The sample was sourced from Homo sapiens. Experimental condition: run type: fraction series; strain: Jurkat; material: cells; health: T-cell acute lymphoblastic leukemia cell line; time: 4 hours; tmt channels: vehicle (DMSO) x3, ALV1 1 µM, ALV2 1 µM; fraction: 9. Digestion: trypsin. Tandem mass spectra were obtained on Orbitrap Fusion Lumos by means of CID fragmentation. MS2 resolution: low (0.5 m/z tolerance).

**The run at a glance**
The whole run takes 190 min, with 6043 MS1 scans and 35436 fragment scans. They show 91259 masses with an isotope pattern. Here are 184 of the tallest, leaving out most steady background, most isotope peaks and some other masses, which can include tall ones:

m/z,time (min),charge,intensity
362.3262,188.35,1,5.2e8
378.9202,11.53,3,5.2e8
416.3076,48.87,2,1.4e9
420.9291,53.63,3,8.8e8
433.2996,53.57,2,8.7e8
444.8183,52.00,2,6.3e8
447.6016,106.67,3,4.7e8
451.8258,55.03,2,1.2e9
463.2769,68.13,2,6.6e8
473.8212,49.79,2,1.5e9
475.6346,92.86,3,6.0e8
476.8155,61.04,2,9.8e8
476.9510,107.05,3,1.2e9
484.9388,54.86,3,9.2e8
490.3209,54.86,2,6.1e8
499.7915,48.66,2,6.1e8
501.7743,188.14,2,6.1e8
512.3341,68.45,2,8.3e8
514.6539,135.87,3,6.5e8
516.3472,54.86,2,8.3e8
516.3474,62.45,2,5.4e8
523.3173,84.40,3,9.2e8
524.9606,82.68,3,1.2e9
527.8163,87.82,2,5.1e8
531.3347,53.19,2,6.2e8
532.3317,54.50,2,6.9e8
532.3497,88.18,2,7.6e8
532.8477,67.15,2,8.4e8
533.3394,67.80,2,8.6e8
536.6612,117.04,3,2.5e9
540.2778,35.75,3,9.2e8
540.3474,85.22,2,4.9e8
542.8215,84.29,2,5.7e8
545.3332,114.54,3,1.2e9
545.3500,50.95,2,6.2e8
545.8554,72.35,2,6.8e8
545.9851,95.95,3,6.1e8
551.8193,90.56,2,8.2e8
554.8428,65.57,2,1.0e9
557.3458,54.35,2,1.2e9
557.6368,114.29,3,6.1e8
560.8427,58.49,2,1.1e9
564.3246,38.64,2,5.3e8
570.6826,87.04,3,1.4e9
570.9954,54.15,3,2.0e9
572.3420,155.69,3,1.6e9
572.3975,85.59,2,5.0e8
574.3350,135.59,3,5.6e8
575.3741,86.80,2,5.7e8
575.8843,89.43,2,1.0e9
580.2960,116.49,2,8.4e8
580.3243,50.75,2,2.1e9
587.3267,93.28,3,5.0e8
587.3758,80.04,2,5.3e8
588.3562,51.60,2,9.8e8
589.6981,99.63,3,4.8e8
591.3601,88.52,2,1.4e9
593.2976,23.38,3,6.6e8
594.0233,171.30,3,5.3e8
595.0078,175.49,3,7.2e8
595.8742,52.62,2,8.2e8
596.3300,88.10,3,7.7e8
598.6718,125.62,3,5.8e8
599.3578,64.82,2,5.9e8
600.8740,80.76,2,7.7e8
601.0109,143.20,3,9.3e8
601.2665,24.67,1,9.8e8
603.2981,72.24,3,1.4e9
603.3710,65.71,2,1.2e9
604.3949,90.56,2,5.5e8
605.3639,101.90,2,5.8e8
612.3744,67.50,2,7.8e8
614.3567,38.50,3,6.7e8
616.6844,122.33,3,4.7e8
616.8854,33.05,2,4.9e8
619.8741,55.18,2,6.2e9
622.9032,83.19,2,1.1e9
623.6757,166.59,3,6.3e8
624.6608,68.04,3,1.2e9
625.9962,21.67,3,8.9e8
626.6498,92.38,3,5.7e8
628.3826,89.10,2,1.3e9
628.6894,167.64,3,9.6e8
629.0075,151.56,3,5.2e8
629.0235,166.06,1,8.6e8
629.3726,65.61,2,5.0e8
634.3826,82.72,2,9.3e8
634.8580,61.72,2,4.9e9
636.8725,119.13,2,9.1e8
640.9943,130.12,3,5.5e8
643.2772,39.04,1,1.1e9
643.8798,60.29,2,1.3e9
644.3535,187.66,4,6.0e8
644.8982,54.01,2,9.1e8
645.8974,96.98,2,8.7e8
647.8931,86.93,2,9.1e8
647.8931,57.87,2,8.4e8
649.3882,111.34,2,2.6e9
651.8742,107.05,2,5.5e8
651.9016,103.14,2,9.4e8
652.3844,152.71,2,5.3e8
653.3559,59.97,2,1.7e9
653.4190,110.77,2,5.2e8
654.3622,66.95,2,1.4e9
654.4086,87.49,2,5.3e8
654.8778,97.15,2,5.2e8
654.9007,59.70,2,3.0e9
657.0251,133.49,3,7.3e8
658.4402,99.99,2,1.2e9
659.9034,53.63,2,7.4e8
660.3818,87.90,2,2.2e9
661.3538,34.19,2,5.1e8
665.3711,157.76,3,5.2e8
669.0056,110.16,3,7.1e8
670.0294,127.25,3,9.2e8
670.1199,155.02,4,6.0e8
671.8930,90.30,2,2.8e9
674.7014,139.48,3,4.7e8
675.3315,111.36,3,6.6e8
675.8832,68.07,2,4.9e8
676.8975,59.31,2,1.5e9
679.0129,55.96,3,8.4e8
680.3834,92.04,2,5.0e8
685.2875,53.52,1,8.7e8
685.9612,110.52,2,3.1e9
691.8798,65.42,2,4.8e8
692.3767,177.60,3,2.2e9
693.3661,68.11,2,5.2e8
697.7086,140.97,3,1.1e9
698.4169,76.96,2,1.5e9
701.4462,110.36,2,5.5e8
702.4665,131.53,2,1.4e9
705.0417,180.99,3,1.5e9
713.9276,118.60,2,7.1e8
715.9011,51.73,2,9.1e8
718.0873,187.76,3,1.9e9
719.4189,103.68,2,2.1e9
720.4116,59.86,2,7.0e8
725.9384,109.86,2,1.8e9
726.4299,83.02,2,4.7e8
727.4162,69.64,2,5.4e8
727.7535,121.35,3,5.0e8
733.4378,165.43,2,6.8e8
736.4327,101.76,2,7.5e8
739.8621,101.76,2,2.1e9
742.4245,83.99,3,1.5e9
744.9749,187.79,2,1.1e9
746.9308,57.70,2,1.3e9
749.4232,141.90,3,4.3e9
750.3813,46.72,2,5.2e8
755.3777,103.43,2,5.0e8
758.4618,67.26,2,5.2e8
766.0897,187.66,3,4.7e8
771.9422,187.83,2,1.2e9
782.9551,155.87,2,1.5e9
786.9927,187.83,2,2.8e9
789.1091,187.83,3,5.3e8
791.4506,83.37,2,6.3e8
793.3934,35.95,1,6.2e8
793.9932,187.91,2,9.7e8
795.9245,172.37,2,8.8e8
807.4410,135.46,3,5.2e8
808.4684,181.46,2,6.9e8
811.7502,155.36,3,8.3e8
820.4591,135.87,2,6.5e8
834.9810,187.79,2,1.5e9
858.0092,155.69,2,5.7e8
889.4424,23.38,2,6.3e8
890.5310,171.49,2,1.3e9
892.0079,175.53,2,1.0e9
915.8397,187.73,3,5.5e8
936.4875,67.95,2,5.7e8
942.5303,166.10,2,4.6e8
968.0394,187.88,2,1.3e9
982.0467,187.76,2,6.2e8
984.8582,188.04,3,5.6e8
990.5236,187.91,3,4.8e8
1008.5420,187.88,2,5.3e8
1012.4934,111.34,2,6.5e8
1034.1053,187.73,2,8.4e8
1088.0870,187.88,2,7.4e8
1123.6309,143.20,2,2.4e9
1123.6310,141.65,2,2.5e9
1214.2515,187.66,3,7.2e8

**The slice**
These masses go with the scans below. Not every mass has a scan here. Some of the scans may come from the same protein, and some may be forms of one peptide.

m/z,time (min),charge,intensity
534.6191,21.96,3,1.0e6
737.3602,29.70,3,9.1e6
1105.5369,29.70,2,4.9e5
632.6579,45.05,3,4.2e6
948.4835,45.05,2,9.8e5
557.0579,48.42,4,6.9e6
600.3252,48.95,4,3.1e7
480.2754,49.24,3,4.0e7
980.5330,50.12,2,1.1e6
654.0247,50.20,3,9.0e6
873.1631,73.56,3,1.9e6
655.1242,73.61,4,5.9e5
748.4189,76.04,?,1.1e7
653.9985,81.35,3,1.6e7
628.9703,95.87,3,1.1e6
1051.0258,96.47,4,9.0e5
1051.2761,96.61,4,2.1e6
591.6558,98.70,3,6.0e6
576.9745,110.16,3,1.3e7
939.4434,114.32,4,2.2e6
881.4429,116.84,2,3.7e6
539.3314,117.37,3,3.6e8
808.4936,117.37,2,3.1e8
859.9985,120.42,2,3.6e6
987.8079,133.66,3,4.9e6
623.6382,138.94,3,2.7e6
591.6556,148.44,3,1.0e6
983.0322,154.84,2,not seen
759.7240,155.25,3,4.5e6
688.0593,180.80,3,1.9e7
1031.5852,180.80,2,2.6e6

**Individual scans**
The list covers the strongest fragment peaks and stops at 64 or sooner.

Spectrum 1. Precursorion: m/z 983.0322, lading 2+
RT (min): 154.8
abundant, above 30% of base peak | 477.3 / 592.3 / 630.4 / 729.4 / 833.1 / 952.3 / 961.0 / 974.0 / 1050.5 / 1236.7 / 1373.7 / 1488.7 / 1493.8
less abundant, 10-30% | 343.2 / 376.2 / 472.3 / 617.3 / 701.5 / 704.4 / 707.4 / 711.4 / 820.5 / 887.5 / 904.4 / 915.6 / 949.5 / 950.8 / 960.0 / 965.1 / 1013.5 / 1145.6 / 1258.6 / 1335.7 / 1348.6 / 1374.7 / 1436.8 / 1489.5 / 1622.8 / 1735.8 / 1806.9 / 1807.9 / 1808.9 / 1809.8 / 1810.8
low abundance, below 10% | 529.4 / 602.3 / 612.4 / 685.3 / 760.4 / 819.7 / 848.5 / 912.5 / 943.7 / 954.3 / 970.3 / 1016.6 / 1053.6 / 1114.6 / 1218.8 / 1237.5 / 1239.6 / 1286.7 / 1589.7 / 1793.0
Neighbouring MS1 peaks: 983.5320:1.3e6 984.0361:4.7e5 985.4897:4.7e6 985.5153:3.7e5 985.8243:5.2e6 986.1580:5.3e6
Peptide call: (+229.16)-LEGTVWTEIDDTK(+229.16)
Confidence: 0.99
Peak labels: b1 at 343.2 | y1 at 376.2 | b2 at 472.3 | y2 at 477.3 | b3 at 529.4 | y3 at 592.3 | a4 at 602.3 | b4-H2O at 612.4 | b4 at 630.4 | a5 at 701.5 | y4 at 707.4 | b5-H2O at 711.4 | b5 at 729.4 | y5 at 820.5 | a6 at 887.5 | b6 at 915.6 | y6 at 949.5 | p-H2O++ at 974.0 | b7 at 1016.6 | y7 at 1050.5 | b8 at 1145.6 | y8 at 1236.7 | y8 isotope at 1237.5 | b9 at 1258.6 | y9 at 1335.7 | b10 at 1373.7 | b10 isotope at 1374.7 | y10 at 1436.8 | b11 at 1488.7 | y11 at 1493.8 | b12 at 1589.7 | y12 at 1622.8

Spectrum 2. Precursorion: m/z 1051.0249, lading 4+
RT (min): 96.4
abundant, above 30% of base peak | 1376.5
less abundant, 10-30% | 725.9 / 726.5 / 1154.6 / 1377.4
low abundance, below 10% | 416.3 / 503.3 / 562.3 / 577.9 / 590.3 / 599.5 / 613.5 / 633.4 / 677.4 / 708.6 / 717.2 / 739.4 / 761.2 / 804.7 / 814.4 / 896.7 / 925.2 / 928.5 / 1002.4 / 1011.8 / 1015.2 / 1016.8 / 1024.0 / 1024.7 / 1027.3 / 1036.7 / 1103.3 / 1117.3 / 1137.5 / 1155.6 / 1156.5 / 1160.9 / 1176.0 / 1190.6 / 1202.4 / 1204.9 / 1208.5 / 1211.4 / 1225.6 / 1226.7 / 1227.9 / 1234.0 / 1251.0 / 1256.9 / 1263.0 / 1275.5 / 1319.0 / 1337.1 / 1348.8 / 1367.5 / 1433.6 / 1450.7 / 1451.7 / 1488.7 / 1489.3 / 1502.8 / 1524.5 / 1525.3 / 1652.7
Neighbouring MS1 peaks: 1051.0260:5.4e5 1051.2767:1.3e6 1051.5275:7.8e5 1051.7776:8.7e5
Peptide call: (+229.16)-SSASAPPTLRPIISPSGPTWSTQSDPQAPENHSSSPGSR
Confidence: 0.99
Peak labels: y4 at 416.3 | y5 at 503.3 | y11++ at 577.9 | y6 at 590.3 | b10++ at 599.5 | b5 at 633.4 | y7 at 677.4 | y14++ at 725.9 | b14++ at 804.7 | y8 at 814.4 | b16++ at 896.7 | b17++ at 925.2 | b19-H2O++ at 1015.2 | b20++ at 1117.3 | y11 at 1154.6 | y11 isotope at 1155.6 | b22++ at 1211.4 | y12 at 1225.6 | y12 isotope at 1226.7 | b23++ at 1275.5 | b24++ at 1319.0 | b25++ at 1376.5 | y14 at 1450.7 | y14 isotope at 1451.7 | b28++ at 1524.5

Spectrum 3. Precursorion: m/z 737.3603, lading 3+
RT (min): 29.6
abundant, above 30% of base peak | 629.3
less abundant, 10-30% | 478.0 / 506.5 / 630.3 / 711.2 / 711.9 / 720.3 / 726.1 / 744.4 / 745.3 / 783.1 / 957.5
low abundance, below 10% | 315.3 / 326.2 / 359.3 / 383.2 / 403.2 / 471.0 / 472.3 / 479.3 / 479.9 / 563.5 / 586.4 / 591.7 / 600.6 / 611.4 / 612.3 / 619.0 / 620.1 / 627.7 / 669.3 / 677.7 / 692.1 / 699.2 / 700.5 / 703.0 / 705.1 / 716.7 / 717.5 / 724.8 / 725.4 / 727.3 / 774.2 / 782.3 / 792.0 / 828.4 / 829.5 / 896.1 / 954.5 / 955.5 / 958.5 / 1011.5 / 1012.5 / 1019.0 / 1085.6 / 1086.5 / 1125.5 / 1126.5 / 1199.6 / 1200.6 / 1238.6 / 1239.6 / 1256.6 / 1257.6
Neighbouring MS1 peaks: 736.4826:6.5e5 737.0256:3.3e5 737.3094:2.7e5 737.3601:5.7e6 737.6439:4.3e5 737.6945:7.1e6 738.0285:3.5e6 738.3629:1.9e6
Peptide call: (+229.16)-ELNNQEQNGPIDPENNR
Confidence: 0.99
Peak labels: y5++ at 315.3 | b1 at 359.3 | y3 at 403.2 | b2 at 472.3 | y8++ at 478.0 | y9++ at 506.5 | b3 at 586.4 | b8++ at 600.6 | y5-NH3 at 612.3 | y5 at 629.3 | y5 isotope at 630.3 | b4 at 700.5 | y6 at 744.4 | b5 at 828.4 | b5 isotope at 829.5 | y8 at 954.5 | b6 at 957.5 | b6 isotope at 958.5 | y9 at 1011.5 | b7 at 1085.6 | y10 at 1125.5 | b8 at 1199.6 | b9-H2O at 1238.6 | b9-NH3 at 1239.6 | b9 at 1256.6

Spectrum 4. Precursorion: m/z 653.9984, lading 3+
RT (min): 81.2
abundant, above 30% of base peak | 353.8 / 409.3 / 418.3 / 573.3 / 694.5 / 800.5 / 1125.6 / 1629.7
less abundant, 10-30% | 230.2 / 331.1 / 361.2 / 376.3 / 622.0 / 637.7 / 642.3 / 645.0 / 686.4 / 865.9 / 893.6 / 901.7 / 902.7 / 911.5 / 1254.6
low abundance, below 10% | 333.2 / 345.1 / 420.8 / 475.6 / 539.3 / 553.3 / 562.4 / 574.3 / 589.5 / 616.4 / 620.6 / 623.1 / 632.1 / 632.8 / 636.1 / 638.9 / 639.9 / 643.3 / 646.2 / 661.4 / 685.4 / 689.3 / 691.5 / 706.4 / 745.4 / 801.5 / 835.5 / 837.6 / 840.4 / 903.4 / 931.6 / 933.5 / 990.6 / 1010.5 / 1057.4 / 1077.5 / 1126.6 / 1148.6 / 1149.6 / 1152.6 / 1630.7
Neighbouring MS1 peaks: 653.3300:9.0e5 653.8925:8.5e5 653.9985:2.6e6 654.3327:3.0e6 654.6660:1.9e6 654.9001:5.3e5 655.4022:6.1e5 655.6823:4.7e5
Peptide call: (+229.16)-MPDLPGAVDEPYDRR
Confidence: 0.99
Peak labels: y2 at 331.1 | a1 at 333.2 | y5++ at 353.8 | b1 at 361.2 | y6++ at 418.3 | b6++ at 420.8 | y7++ at 475.6 | b3 at 573.3 | b3 isotope at 574.3 | y10++ at 589.5 | y11++ at 637.7 | y12-H2O++ at 685.4 | b4 at 686.4 | y5-NH3 at 689.3 | y12++ at 694.5 | y5 at 706.4 | y14++ at 800.5 | y6 at 835.5 | b6 at 840.4 | b14++ at 893.6 | b7 at 911.5 | y7-NH3 at 933.5 | b8 at 1010.5 | b9 at 1125.6 | b9 isotope at 1126.6 | b10 at 1254.6 | b13 at 1629.7 | b13 isotope at 1630.7

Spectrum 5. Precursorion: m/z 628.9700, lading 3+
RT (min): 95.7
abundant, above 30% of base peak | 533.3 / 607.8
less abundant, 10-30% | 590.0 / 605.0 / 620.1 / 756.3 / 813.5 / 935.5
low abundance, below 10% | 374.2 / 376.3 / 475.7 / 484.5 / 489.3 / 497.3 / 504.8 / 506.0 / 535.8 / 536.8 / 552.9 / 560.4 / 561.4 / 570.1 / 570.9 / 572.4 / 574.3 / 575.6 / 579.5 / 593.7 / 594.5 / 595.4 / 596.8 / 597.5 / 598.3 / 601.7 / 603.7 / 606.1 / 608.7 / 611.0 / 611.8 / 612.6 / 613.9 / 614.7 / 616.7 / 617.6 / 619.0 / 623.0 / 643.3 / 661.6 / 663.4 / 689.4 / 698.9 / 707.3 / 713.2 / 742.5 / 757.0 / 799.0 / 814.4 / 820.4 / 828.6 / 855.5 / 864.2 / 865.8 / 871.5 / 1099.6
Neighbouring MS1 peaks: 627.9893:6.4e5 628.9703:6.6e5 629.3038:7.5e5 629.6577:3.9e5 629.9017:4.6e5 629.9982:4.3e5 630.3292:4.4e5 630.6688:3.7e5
Peptide call: (+229.16)-YMAFAHDLM(+15.99)ADAQR
Confidence: 0.99
Peak labels: y3 at 374.2 | b6++ at 475.7 | y4 at 489.3 | b7++ at 533.3 | y9++ at 536.8 | y5 at 560.4 | y10++ at 572.4 | b8++ at 590.0 | b3 at 595.4 | b9++ at 663.4 | b10++ at 698.9 | y6 at 707.3 | b4 at 742.5 | b11++ at 756.3 | b5 at 813.5 | b5 isotope at 814.4 | y7 at 820.4 | y8 at 935.5

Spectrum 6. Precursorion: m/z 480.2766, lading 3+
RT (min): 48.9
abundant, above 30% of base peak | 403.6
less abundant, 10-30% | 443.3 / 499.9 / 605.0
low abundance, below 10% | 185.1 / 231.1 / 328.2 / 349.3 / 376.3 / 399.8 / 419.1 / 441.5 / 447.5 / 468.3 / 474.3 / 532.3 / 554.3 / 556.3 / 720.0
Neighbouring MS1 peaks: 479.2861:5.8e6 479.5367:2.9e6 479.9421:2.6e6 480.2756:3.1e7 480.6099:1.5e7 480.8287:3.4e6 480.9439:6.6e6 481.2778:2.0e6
Peptide call: DDPIISTHLAK(+229.16)
Confidence: 0.99
Peak labels: b2 at 231.1 | b3 at 328.2 | y1 at 376.3 | y5++ at 399.8 | y9+++ at 403.6 | y6++ at 443.3 | y2 at 447.5 | y7++ at 499.9 | b10++ at 532.3 | b5 at 554.3 | y8++ at 556.3 | y9++ at 605.0

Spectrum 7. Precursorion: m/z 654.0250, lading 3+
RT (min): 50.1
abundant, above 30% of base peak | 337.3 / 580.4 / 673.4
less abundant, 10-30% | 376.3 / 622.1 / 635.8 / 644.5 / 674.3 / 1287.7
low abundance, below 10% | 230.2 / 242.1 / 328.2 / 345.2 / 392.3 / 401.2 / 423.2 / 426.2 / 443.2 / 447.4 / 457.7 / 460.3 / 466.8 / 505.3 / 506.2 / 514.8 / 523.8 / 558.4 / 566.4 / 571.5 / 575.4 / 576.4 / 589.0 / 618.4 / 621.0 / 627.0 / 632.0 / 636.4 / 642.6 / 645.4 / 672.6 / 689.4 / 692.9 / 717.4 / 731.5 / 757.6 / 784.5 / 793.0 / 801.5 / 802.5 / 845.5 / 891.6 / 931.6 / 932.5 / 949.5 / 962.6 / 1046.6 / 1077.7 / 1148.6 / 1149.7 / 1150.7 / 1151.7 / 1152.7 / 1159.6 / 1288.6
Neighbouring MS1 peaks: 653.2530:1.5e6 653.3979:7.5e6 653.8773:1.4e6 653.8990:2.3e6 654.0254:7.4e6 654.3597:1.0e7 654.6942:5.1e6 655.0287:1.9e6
Peptide call: (+229.16)-VMEQQSNLQPEAK(+229.16)
Confidence: 0.99
Peak labels: y4++ at 337.3 | y1 at 376.3 | y2 at 447.4 | b2 at 460.3 | b7++ at 523.8 | y3 at 576.4 | b8++ at 580.4 | y9++ at 622.1 | b9-H2O++ or b9-NH3++ at 635.8 | b9++ at 644.5 | y4 at 673.4 | y4 isotope at 674.3 | a4 at 689.4 | b4 at 717.4 | b12++ at 793.0 | y5 at 801.5 | y5 isotope at 802.5 | b5 at 845.5 | b6 at 932.5 | b7 at 1046.6 | b8 at 1159.6 | b9 at 1287.7 | b9 isotope at 1288.6

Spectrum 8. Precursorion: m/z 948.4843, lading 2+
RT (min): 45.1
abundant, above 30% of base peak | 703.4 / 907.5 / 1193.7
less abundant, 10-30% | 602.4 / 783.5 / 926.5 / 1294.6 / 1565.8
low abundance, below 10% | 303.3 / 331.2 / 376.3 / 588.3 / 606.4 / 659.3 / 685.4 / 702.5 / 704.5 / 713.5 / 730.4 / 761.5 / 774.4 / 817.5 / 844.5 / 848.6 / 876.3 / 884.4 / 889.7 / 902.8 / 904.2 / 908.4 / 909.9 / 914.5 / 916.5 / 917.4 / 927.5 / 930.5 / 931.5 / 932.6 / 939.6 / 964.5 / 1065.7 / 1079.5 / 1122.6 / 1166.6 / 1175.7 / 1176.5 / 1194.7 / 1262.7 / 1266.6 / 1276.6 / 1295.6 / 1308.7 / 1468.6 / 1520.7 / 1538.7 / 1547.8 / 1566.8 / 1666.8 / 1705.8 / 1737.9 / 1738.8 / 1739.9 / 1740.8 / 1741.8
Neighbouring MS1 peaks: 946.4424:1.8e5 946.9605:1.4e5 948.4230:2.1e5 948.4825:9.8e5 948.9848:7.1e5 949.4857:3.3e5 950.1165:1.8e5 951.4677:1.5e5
Peptide call: (+229.16)-TPC(+57.02)N(+0.98)AGTFSQPEK(+229.16)
Confidence: 0.99
Peak labels: a1 at 303.3 | b1 at 331.2 | y1 at 376.3 | b3 at 588.3 | y3 at 602.4 | b4-H2O at 685.4 | b4 at 703.4 | b4 isotope at 704.5 | y4 at 730.4 | b5 at 774.4 | y12++ at 783.5 | y5 at 817.5 | b7-H2O at 914.5 | b7 at 932.6 | p-H2O++ at 939.6 | y6 at 964.5 | y7 at 1065.7 | b8 at 1079.5 | y8 at 1122.6 | b9 at 1166.6 | y9-H2O at 1175.7 | y9 at 1193.7 | y9 isotope at 1194.7 | b10-H2O at 1276.6 | b10 at 1294.6 | b10 isotope at 1295.6 | y10 at 1308.7 | b12 at 1520.7 | y12-H2O at 1547.8 | y12 at 1565.8 | y12 isotope at 1566.8

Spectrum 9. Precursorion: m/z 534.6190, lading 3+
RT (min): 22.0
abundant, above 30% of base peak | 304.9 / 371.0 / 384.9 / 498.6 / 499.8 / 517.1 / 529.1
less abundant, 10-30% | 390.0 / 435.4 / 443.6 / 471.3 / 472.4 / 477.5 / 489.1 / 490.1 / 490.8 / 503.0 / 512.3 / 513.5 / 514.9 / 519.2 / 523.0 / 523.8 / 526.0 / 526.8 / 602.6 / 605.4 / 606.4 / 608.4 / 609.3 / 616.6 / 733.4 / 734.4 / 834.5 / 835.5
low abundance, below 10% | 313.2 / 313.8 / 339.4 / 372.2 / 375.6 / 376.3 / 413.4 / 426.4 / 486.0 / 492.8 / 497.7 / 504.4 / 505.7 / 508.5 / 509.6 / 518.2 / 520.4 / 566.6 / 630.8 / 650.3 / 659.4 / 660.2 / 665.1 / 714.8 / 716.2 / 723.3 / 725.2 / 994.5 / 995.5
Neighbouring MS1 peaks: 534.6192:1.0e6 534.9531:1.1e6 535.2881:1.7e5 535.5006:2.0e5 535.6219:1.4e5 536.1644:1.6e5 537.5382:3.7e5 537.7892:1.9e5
Peptide call: (+229.16)-AGLHC(+57.02)TQAYPVR
Confidence: 0.99
Peak labels: b4++ at 304.9 | b5++ at 384.9 | b6++ at 435.4 | b3 at 471.3 | b3 isotope at 472.4 | y8++ at 497.7 | b8-H2O++ at 526.0 | y5 at 605.4 | b4 at 608.4 | b9++ at 616.6 | y6 at 733.4 | y7 at 834.5 | y8 at 994.5

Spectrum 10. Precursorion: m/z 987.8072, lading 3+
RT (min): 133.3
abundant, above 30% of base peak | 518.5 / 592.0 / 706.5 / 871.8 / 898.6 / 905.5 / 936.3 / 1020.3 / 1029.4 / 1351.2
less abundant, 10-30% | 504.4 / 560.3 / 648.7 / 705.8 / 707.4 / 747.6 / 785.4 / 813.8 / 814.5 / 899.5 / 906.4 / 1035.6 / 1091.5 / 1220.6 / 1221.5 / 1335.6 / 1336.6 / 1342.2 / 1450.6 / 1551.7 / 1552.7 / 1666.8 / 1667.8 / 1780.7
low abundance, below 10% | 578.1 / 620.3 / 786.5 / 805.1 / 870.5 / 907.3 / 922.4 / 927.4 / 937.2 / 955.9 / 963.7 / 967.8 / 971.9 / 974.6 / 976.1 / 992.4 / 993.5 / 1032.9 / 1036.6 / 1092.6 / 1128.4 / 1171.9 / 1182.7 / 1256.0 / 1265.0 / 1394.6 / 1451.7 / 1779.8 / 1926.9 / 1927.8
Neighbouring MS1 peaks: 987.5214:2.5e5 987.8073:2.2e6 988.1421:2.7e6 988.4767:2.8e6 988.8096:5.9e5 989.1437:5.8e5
Peptide call: (+229.16)-TQTPQLHFLDTDDEVSPTSWGDSR
Confidence: 0.99
Peak labels: b7++ at 518.5 | b3 at 560.3 | b8++ at 592.0 | y5 at 620.3 | b9++ at 648.7 | b10++ at 705.8 | y6 at 707.4 | b11-H2O++ at 747.6 | b5 at 785.4 | b5 isotope at 786.5 | b12-H2O++ at 805.1 | b12++ at 813.8 | a6 at 870.5 | b13++ at 871.8 | b6 at 898.6 | b6 isotope at 899.5 | y8 at 905.5 | y8 isotope at 906.4 | b14++ at 936.3 | y9 at 992.4 | b16-H2O++ at 1020.3 | b16++ at 1029.4 | y18++ at 1032.9 | b7 at 1035.6 | b7 isotope at 1036.6 | y10 at 1091.5 | y10 isotope at 1092.6 | b18++ at 1128.4 | b19++ at 1171.9 | b8 at 1182.7 | y11 at 1220.6 | y11 isotope at 1221.5 | b20-H2O++ or b20-NH3++ at 1256.0 | b20++ at 1265.0 | y12 at 1335.6 | y12 isotope at 1336.6 | y13 at 1450.6 | y13 isotope at 1451.7 | y14 at 1551.7 | y15 at 1666.8 | y15 isotope at 1667.8 | y16 at 1779.8 | y17 at 1926.9

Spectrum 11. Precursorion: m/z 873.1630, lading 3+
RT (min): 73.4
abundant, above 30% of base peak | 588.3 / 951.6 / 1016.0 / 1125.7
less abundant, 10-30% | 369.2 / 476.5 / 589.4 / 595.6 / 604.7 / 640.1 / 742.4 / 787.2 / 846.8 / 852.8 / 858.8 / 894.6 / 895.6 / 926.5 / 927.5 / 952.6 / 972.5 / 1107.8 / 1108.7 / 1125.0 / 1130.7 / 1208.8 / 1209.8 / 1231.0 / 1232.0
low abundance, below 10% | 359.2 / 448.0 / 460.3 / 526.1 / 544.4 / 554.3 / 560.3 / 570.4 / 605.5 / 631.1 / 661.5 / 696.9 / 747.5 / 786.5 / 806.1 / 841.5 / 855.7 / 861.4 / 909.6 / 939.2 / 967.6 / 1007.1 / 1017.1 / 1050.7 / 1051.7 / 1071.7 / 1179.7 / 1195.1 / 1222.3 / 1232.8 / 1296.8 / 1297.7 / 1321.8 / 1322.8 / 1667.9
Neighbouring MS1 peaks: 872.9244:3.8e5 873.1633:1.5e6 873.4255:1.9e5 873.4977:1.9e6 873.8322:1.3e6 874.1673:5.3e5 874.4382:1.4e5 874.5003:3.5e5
Peptide call: (+229.16)-ETQPGPSPTTALTGVGPAK(+229.16)PPR
Confidence: 0.99
Peak labels: b1 at 359.2 | y3 at 369.2 | y6++ at 448.0 | b2 at 460.3 | y7++ at 476.5 | y8++ at 526.1 | a3 at 560.3 | b3-H2O at 570.4 | b3 at 588.3 | b3 isotope at 589.4 | b11-H2O++ at 640.1 | y11++ at 661.5 | b5 at 742.4 | y15++ at 846.8 | y6 at 894.6 | y6 isotope at 895.6 | b7 at 926.5 | b7 isotope at 927.5 | y7 at 951.6 | y7 isotope at 952.6 | y19++ at 1016.0 | y8 at 1050.7 | y8 isotope at 1051.7 | y9 at 1107.8 | y9 isotope at 1108.7 | b19++ at 1125.0 | y10 at 1208.8 | y10 isotope at 1209.8 | b21++ at 1222.3 | b11 at 1296.8 | b11 isotope at 1297.7 | y11 at 1321.8

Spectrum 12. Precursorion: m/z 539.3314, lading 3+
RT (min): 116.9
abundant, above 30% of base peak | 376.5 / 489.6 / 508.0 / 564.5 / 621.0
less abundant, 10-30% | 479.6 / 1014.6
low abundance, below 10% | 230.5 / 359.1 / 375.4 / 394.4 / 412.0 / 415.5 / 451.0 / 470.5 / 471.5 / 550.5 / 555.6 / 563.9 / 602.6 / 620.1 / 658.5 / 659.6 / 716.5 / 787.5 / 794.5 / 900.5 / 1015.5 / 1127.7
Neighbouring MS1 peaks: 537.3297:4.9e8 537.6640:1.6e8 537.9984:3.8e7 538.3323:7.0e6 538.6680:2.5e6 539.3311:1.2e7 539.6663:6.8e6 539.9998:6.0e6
Peptide call: (+229.16)-TGQAAELGGLLK(+229.16)
Confidence: 0.99
Peak labels: y1 at 376.5 | b6++ at 394.4 | b7++ at 451.0 | b8++ at 479.6 | y2 at 489.6 | b9++ at 508.0 | b10++ at 564.5 | y3 at 602.6 | b11++ at 621.0 | b5 at 658.5 | y4 at 659.6 | y5 at 716.5 | b6 at 787.5 | b7 at 900.5 | b9 at 1014.6 | b9 isotope at 1015.5 | b10 at 1127.7

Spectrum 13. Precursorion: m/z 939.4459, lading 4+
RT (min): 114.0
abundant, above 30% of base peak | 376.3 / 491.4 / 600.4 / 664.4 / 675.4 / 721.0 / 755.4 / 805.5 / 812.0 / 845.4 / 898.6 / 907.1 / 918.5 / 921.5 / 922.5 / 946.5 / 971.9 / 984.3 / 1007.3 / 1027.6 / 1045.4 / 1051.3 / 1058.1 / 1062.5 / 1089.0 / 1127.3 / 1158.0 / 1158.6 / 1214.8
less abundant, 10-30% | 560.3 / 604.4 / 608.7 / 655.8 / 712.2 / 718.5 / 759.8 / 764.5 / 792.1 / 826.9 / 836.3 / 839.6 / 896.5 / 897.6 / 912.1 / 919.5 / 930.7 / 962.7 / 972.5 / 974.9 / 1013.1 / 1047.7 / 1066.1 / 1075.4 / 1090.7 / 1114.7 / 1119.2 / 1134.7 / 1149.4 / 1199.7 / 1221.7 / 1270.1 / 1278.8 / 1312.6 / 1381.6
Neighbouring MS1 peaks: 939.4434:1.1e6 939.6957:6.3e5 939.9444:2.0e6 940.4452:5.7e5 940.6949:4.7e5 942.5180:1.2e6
Peptide call: (+229.16)-NTDDC(+57.02)LNHQISIGDFGYGHC(+57.02)SSEISNIDK(+229.16)
Confidence: 0.99
Peak labels: y1 at 376.3 | y2 at 491.4 | b3 at 560.3 | b8++ at 600.4 | y3 at 604.4 | b9++ at 664.4 | b4 at 675.4 | y4 at 718.5 | b10++ at 721.0 | y11++ at 759.8 | b11++ at 764.5 | b19+++ at 792.1 | y5 at 805.5 | b20+++ at 845.4 | y14++ at 898.6 | b14++ at 907.1 | y6 at 918.5 | y6 isotope at 919.5 | b23+++ at 946.5 | y15++ at 971.9 | b24+++ at 984.3 | y25+++ at 1027.6 | y7 at 1047.7 | b26+++ at 1051.3 | y17++ at 1058.1 | b7 at 1062.5 | y26+++ at 1066.1 | b27+++ at 1089.0 | b17++ at 1090.7 | y18++ at 1114.7 | b18++ at 1119.2 | b28+++ at 1127.3 | y8 at 1134.7 | y19++ at 1158.0 | b8 at 1199.7 | y20++ at 1214.8 | y9 at 1221.7 | y21++ at 1278.8 | y10 at 1381.6

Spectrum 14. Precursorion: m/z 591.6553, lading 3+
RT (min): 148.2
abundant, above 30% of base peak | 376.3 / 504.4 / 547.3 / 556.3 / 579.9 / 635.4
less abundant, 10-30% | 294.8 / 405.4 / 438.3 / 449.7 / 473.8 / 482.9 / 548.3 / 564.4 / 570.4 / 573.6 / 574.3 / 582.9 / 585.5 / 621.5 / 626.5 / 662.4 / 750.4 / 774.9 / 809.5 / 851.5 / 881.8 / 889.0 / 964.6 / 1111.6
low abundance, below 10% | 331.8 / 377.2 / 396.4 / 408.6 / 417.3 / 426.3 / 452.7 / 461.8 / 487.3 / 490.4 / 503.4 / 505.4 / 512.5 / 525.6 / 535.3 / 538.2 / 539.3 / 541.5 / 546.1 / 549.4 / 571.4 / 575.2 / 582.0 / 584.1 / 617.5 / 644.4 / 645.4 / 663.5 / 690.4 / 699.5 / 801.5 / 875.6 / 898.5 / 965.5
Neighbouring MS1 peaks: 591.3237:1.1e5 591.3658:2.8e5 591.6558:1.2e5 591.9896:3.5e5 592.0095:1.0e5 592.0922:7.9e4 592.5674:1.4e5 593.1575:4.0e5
Peptide call: (+229.16)-DYLETLM(+15.99)ASQK(+229.16)
Confidence: 0.99
Peak labels: y4++ at 331.8 | y1 at 376.3 | y1 isotope at 377.2 | y5-H2O++ at 396.4 | y5++ at 405.4 | b5-H2O++ at 417.3 | b5++ at 426.3 | y6++ at 461.8 | b6-H2O++ at 473.8 | b6++ at 482.9 | y2-NH3 at 487.3 | y7-H2O++ at 503.4 | y2 at 504.4 | y2 isotope at 505.4 | y7++ at 512.5 | b7-H2O++ at 547.3 | b7++ at 556.3 | b8-H2O++ at 582.9 | b3 at 621.5 | b9-H2O++ at 626.5 | b9++ at 635.4 | y4-H2O at 644.4 | y4 at 662.4 | y4 isotope at 663.5 | b10-H2O++ at 690.4 | b10++ at 699.5 | b4 at 750.4 | y5 at 809.5 | b5 at 851.5 | b6 at 964.6 | b6 isotope at 965.5 | b7 at 1111.6

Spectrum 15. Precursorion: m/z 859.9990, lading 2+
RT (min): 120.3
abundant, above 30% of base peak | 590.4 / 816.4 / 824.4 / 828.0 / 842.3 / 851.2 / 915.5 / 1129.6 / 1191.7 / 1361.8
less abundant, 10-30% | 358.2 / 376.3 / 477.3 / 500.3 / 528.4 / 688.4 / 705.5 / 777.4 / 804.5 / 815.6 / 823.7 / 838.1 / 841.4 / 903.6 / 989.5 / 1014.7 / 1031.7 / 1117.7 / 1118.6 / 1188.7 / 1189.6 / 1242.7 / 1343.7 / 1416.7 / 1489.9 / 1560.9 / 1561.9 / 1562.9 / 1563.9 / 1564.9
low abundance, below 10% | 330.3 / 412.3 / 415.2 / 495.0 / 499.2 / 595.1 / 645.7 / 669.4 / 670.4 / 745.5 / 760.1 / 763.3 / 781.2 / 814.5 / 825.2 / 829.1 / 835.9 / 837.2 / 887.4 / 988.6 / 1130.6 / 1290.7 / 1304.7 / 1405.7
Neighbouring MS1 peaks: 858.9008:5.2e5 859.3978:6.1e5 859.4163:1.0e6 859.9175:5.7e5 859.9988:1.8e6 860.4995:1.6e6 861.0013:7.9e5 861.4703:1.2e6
Peptide call: (+229.16)-QGLC(+57.02)GAVVDLTK(+229.16)
Confidence: 0.99
Peak labels: a1 at 330.3 | b1 at 358.2 | y1 at 376.3 | b2 at 415.2 | y2 at 477.3 | a3 at 500.3 | b3 at 528.4 | y3 at 590.4 | b4 at 688.4 | y4 at 705.5 | b5 at 745.5 | y5 at 804.5 | b6 at 816.4 | p-H2O++ at 851.2 | y6 at 903.6 | b7 at 915.5 | b8 or y8-NH3 at 1014.7 | y8 at 1031.7 | b9 at 1129.6 | b9 isotope at 1130.6 | y9 at 1191.7 | b10 at 1242.7 | y10 at 1304.7 | b11 at 1343.7 | y11 at 1361.8

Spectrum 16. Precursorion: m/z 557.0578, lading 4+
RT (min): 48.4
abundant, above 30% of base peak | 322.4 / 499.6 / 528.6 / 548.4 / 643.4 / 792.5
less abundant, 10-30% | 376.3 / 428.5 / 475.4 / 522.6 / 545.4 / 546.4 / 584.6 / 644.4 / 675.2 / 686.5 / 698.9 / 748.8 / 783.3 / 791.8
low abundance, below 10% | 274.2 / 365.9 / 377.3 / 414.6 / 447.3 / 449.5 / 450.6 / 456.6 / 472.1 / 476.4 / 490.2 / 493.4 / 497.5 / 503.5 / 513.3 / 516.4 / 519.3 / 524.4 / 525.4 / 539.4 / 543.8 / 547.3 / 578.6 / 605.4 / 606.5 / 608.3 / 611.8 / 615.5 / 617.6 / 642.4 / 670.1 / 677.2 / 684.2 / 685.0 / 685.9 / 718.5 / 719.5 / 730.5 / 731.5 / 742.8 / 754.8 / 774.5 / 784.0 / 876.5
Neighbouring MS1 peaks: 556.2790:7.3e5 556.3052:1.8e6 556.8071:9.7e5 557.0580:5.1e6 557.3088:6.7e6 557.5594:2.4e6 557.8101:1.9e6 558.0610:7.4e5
Peptide call: (+229.16)-NFNIHSSISHESPAVK(+229.16)
Confidence: 0.99
Peak labels: y4++ at 322.4 | y5++ at 365.9 | y1 at 376.3 | y1 isotope at 377.3 | b5++ at 428.5 | b10+++ at 456.6 | y2 at 475.4 | y2 isotope at 476.4 | b11+++ at 499.6 | b12+++ at 528.6 | y3 at 546.4 | y3 isotope at 547.3 | b14+++ at 584.6 | b3 at 605.4 | b9++ at 615.5 | y10++ at 642.4 | y4 at 643.4 | y4 isotope at 644.4 | b10++ at 684.2 | y11++ at 685.9 | b4 at 718.5 | b4 isotope at 719.5 | y5 at 730.5 | y5 isotope at 731.5 | b11++ at 748.8 | b12++ at 791.8

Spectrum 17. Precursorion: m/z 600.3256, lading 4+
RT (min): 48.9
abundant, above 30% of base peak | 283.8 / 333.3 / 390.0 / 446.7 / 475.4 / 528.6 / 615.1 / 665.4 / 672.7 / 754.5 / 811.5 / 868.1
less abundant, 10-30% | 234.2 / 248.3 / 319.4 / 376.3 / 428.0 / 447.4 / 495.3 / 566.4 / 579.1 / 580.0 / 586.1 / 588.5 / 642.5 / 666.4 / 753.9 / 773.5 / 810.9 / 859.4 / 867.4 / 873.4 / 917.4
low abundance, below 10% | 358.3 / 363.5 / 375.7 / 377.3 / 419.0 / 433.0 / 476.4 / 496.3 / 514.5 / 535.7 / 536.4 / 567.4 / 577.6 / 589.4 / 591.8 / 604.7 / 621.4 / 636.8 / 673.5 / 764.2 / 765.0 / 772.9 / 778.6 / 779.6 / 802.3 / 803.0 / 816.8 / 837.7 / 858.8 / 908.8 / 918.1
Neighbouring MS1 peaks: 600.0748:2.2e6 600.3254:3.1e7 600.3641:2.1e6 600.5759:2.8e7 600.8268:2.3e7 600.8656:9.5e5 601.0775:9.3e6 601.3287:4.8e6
Peptide call: (+229.16)-QHAVINYDASTDEHLVK(+229.16)
Confidence: 0.99
Peak labels: b2++ at 248.3 | b3++ at 283.8 | b4++ at 333.3 | y4++ at 363.5 | y1 at 376.3 | y1 isotope at 377.3 | b5++ at 390.0 | y5++ at 428.0 | b6++ at 446.7 | y2 at 475.4 | y2 isotope at 476.4 | b2 at 495.3 | b2 isotope at 496.3 | b7++ at 528.6 | b3 at 566.4 | b3 isotope at 567.4 | b8++ at 586.1 | y3 at 588.5 | y3 isotope at 589.4 | y9++ at 615.1 | b9++ at 621.4 | b4 at 665.4 | b4 isotope at 666.4 | y10++ at 672.7 | y11++ at 753.9 | b12++ at 772.9 | b5 at 778.6 | b5 isotope at 779.6 | y12++ at 810.9 | y13++ at 867.4 | y14++ at 917.4

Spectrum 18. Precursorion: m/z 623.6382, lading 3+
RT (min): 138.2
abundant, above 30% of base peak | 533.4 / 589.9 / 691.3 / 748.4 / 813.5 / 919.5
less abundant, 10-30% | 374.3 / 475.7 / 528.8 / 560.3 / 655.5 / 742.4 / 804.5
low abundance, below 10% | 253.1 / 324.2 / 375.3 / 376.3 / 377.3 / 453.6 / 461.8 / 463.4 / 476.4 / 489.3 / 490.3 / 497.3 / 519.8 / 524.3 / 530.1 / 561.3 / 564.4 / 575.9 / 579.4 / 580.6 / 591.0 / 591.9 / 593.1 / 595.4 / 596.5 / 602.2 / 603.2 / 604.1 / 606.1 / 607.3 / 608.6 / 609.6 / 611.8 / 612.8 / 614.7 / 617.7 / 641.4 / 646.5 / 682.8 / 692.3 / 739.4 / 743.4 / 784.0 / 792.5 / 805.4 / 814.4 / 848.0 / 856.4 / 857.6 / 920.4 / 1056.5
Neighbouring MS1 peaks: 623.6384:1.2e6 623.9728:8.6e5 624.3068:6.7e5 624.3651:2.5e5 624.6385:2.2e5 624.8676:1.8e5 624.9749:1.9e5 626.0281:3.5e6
Relative to scan 5, this peptide measures about 16.00 Da lighter. Recurring here: scan 5's b4, b5, b6++, b7++, b8++, y3, y4 and y5. Shifted by that mass, divided by the ion's charge: scan 5's b9++ to 655.5, b11++ to 748.4, y6 to 691.3, y7 to 804.5, y8 to 919.5.
Peptide call: (+229.16)-YMAFAHDLMADAQR
Confidence: 0.99
Peak labels: y3 at 374.3 | y3 isotope at 375.3 | b6++ at 475.7 | y4 at 489.3 | y4 isotope at 490.3 | y9-H2O++ at 519.8 | b2 at 524.3 | y9++ at 528.8 | b7++ at 533.4 | y5 at 560.3 | y5 isotope at 561.3 | y10++ at 564.4 | b8++ at 589.9 | b3 at 595.4 | b3 isotope at 596.5 | b9++ at 655.5 | y6 at 691.3 | y6 isotope at 692.3 | b4 at 742.4 | b4 isotope at 743.4 | b11++ at 748.4 | b12++ at 784.0 | y7 at 804.5 | y7 isotope at 805.4 | b5 at 813.5 | b5 isotope at 814.4 | b13++ at 848.0 | y8 at 919.5 | y8 isotope at 920.4 | y9 at 1056.5

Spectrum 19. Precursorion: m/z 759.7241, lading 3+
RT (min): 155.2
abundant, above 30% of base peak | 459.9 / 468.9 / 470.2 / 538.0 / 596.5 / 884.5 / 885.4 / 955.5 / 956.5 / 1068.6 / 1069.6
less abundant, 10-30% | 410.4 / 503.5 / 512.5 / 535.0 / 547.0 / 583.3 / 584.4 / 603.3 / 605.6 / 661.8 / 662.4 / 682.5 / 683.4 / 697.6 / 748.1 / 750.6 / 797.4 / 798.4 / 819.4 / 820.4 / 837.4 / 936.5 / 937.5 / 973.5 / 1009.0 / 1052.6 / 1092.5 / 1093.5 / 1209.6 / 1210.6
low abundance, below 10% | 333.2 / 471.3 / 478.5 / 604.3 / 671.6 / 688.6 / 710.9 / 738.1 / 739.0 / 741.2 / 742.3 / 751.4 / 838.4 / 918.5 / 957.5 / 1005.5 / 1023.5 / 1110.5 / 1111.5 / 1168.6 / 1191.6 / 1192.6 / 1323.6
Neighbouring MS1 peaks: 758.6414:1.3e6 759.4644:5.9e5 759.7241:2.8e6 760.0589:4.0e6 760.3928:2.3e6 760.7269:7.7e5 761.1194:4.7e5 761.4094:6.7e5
Peptide call: (+229.16)-DEEFSVSSVLASDVIHASR
Confidence: 0.99
Peak labels: y3 at 333.2 | b6++ at 468.9 | y4 at 470.2 | y4 isotope at 471.3 | y9++ at 478.5 | y10++ at 535.0 | y5 at 583.3 | b9-H2O++ at 596.5 | b3 at 603.3 | b3 isotope at 604.3 | b9++ at 605.6 | b10++ at 661.8 | y13++ at 671.6 | y6 at 682.5 | b11-H2O++ at 688.6 | b11++ at 697.6 | y7 at 797.4 | b5-H2O at 819.4 | b5-H2O isotope at 820.4 | b5 at 837.4 | b5 isotope at 838.4 | y8 at 884.5 | b6-H2O at 918.5 | b6 at 936.5 | y9-H2O at 937.5 | y9 at 955.5 | b16++ at 973.5 | b7-H2O at 1005.5 | b17++ at 1009.0 | b7 at 1023.5 | y10 at 1068.6 | b8-H2O at 1092.5 | b8-H2O isotope at 1093.5 | b8 at 1110.5 | b9-H2O at 1191.6 | b9 at 1209.6 | y13-H2O at 1323.6

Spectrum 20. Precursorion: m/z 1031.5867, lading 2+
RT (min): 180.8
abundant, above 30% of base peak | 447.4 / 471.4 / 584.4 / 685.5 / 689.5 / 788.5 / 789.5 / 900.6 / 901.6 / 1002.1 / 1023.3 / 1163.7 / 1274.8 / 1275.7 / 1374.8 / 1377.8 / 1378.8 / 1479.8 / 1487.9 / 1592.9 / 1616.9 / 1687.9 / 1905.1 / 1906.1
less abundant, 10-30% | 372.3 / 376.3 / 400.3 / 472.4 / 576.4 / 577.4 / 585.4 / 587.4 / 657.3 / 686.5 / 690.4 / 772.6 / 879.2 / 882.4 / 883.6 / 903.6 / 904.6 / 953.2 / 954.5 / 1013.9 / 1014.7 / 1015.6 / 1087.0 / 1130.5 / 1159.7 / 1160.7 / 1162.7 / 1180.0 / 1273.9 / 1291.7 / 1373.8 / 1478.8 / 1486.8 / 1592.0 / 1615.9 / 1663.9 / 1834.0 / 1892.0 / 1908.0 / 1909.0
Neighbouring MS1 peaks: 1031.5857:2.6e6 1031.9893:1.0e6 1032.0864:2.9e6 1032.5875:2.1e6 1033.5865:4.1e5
Peptide call: (+229.16)-GLALTSQMQDVLEAK(+229.16)
Confidence: 0.99
Peak labels: a2 at 372.3 | y1 at 376.3 | b2 at 400.3 | y2 at 447.4 | b3 at 471.4 | y3 at 576.4 | y3 isotope at 577.4 | b4 at 584.4 | b4 isotope at 585.4 | b5 at 685.5 | y4 at 689.5 | b6 at 772.6 | y5 at 788.5 | b7 at 900.6 | y6 at 903.6 | y6 isotope at 904.6 | b9 at 1159.7 | y8 at 1162.7 | b10 at 1274.8 | b11 at 1373.8 | y10 at 1377.8 | y11 at 1478.8 | b12 at 1486.8 | y12 at 1592.0 | b13 at 1615.9

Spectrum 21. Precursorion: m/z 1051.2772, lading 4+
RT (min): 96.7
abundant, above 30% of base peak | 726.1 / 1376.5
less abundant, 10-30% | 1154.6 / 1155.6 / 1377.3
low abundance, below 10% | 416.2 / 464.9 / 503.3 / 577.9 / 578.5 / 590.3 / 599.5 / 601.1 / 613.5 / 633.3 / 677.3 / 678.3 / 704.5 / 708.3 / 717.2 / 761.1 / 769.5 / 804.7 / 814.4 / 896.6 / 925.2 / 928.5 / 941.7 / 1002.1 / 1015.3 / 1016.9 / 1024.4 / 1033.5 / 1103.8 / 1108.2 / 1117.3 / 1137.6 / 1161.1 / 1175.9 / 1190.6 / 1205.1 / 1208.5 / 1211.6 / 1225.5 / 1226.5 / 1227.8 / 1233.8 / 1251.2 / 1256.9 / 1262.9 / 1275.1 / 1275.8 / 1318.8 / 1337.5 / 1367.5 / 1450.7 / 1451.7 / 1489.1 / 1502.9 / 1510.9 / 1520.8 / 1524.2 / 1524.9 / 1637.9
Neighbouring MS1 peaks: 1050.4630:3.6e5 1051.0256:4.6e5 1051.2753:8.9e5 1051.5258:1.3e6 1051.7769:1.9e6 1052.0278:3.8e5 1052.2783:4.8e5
Peptide call: (+229.16)-SSASAPPTLRPIISPSGPTWSTQSDPQAPENHSSSPGSR at M+1
Confidence: 0.98
Peak labels: y4 at 416.2 | y5 at 503.3 | y11++ at 577.9 | y6 at 590.3 | b10++ at 599.5 | b5 at 633.3 | y7 at 677.3 | y7 isotope at 678.3 | y14++ at 726.1 | b13++ at 761.1 | y8 at 814.4 | b16++ at 896.6 | b19++ at 1024.4 | b20-H2O++ at 1108.2 | b20++ at 1117.3 | y11-NH3 at 1137.6 | y11 at 1154.6 | y11 isotope at 1155.6 | b21++ at 1161.1 | y12 at 1225.5 | y12 isotope at 1226.5 | b23++ at 1275.1 | b24++ at 1318.8 | b25++ at 1376.5 | y14 at 1450.7 | y14 isotope at 1451.7 | b28++ at 1524.2

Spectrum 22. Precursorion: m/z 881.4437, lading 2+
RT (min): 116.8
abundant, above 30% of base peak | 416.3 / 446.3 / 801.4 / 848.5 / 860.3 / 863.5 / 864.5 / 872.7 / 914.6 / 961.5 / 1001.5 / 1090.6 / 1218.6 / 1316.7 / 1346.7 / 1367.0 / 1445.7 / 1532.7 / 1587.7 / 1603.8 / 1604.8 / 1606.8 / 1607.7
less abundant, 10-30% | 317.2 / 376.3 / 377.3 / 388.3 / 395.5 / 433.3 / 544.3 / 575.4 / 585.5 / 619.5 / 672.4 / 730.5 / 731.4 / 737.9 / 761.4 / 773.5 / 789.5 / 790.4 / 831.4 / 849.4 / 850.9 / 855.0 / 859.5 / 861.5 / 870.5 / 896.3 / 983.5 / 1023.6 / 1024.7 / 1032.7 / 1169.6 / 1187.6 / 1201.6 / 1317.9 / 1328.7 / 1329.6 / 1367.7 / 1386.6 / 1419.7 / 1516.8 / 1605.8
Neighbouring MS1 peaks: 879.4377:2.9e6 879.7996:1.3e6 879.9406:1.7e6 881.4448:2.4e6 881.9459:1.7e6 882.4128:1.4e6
Peptide call: (+229.16)-WQQELSWEEAAR
Confidence: 0.99
Peak labels: y3 at 317.2 | a1 at 388.3 | b1 at 416.3 | y4 at 446.3 | b2 at 544.3 | y5 at 575.4 | b3 at 672.4 | y6 at 761.4 | a4 at 773.5 | b4 at 801.4 | y7-NH3 at 831.4 | y7 at 848.5 | y7 isotope at 849.4 | p-H2O++ at 872.7 | b5 at 914.6 | y8 at 961.5 | b6-H2O at 983.5 | b6 at 1001.5 | y9 at 1090.6 | b7-H2O at 1169.6 | b7 at 1187.6 | y10-NH3 at 1201.6 | y10 at 1218.6 | b8 at 1316.7 | b8 isotope at 1317.9 | y11-H2O at 1328.7 | y11-NH3 at 1329.6 | y11 at 1346.7 | b9 at 1445.7 | b10 at 1516.8 | b11 at 1587.7

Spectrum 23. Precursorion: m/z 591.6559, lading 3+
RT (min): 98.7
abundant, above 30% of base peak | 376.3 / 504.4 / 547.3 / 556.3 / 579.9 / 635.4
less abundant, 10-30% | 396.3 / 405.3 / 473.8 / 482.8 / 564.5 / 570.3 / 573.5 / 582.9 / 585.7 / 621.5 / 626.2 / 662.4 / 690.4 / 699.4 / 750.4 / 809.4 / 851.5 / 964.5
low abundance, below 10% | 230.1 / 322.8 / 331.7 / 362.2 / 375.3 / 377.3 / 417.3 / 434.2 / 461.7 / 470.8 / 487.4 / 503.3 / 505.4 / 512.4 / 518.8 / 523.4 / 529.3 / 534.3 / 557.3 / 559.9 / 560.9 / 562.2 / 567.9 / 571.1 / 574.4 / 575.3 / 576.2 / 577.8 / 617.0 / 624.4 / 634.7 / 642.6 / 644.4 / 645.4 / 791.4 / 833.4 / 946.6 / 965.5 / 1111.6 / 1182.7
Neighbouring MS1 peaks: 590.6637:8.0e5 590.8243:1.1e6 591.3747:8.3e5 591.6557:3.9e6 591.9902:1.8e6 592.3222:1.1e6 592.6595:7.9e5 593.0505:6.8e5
The same precursor as scan 14, but 49 min earlier. The peaks in common include scan 14's b10++, y1, y2, y4, y4++, y5, y5++ and y7++.
Peptide call: (+229.16)-DYLETLM(+15.99)ASQK(+229.16)
Confidence: 0.99
Peak labels: y4++ at 331.7 | y1 at 376.3 | y1 isotope at 377.3 | y5-H2O++ at 396.3 | y5++ at 405.3 | b5-H2O++ at 417.3 | b6-H2O++ at 473.8 | b6++ at 482.8 | y2-NH3 at 487.4 | y7-H2O++ at 503.3 | y2 at 504.4 | y2 isotope at 505.4 | y7++ at 512.4 | b7-H2O++ at 547.3 | b7++ at 556.3 | y8-H2O++ at 567.9 | y3-H2O at 573.5 | b8-H2O++ at 582.9 | p-H2O+++ at 585.7 | b3 at 621.5 | b9++ at 635.4 | y4-H2O at 644.4 | y4 at 662.4 | b10-H2O++ at 690.4 | b10++ at 699.4 | b4 at 750.4 | y5-H2O at 791.4 | y5 at 809.4 | b5-H2O at 833.4 | b5 at 851.5 | b6-H2O at 946.6 | b6 at 964.5 | b6 isotope at 965.5 | b7 at 1111.6 | b8 at 1182.7

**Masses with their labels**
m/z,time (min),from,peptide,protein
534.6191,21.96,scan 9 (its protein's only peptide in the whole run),(+229.16)-AGLHC(+57.02)TQAYPVR,MAML1 (rests on one peptide)
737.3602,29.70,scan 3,(+229.16)-ELNNQEQNGPIDPENNR,SMG6
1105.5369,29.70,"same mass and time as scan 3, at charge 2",(+229.16)-ELNNQEQNGPIDPENNR,SMG6
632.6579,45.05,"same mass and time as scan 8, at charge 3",(+229.16)-TPC(+57.02)N(+0.98)AGTFSQPEK(+229.16),BUB3
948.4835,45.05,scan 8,(+229.16)-TPC(+57.02)N(+0.98)AGTFSQPEK(+229.16),BUB3
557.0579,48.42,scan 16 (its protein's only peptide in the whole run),(+229.16)-NFNIHSSISHESPAVK(+229.16),CDC7 (rests on one peptide)
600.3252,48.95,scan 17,(+229.16)-QHAVINYDASTDEHLVK(+229.16),CEP170
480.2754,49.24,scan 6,DDPIISTHLAK(+229.16),PSMD11
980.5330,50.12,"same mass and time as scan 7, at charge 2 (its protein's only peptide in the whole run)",(+229.16)-VMEQQSNLQPEAK(+229.16),MGA (rests on one peptide)
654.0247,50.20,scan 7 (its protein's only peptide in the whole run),(+229.16)-VMEQQSNLQPEAK(+229.16),MGA (rests on one peptide)
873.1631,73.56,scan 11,(+229.16)-ETQPGPSPTTALTGVGPAK(+229.16)PPR,RAB44
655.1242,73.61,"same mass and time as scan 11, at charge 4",(+229.16)-ETQPGPSPTTALTGVGPAK(+229.16)PPR,RAB44
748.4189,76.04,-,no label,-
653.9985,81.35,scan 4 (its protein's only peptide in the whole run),(+229.16)-MPDLPGAVDEPYDRR,KYAT1 (rests on one peptide)
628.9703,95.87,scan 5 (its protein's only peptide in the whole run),(+229.16)-YMAFAHDLM(+15.99)ADAQR,ARSA (rests on one peptide)
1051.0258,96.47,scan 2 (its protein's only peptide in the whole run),(+229.16)-SSASAPPTLRPIISPSGPTWSTQSDPQAPENHSSSPGSR,TTLL5 (rests on one peptide)
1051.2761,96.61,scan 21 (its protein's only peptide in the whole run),(+229.16)-SSASAPPTLRPIISPSGPTWSTQSDPQAPENHSSSPGSR at M+1,TTLL5 (rests on one peptide)
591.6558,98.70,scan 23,(+229.16)-DYLETLM(+15.99)ASQK(+229.16),DUS3L
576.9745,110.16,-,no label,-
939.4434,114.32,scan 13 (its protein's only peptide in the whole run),(+229.16)-NTDDC(+57.02)LNHQISIGDFGYGHC(+57.02)SSEISNIDK(+229.16),PMS1 (rests on one peptide)
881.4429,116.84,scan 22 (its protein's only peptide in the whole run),(+229.16)-WQQELSWEEAAR,SELENON (rests on one peptide)
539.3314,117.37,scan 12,(+229.16)-TGQAAELGGLLK(+229.16),PSMD11
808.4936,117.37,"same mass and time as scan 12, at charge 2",(+229.16)-TGQAAELGGLLK(+229.16),PSMD11
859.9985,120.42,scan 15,(+229.16)-QGLC(+57.02)GAVVDLTK(+229.16),RAD54B
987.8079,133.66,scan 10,(+229.16)-TQTPQLHFLDTDDEVSPTSWGDSR,SMG6
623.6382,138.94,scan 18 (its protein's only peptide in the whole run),(+229.16)-YMAFAHDLMADAQR,ARSA (rests on one peptide)
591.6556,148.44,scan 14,(+229.16)-DYLETLM(+15.99)ASQK(+229.16),DUS3L
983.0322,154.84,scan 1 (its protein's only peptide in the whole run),(+229.16)-LEGTVWTEIDDTK(+229.16),DAAM1 (rests on one peptide)
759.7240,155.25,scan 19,(+229.16)-DEEFSVSSVLASDVIHASR,CDC42BPA
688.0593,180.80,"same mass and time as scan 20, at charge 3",(+229.16)-GLALTSQMQDVLEAK(+229.16),RAB44
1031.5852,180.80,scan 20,(+229.16)-GLALTSQMQDVLEAK(+229.16),RAB44

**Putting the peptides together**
- Scans 3 and 10: 2 peptides of Telomerase-binding protein EST1A (SMG6, Q86US8). These scans cover residues 100-116 and 469-492 of its 1419 residues.
- Scans 6 and 12: 2 peptides of 26S proteasome non-ATPase regulatory subunit 11 (PSMD11, O00231). These scans cover residues 60-71 and 315-325 of its 422 residues.
- Scans 11 and 20: 2 peptides of Ras-related protein Rab-44 (RAB44, Q7Z6P3). These scans cover residues 249-263 and 563-584 of its 1021 residues.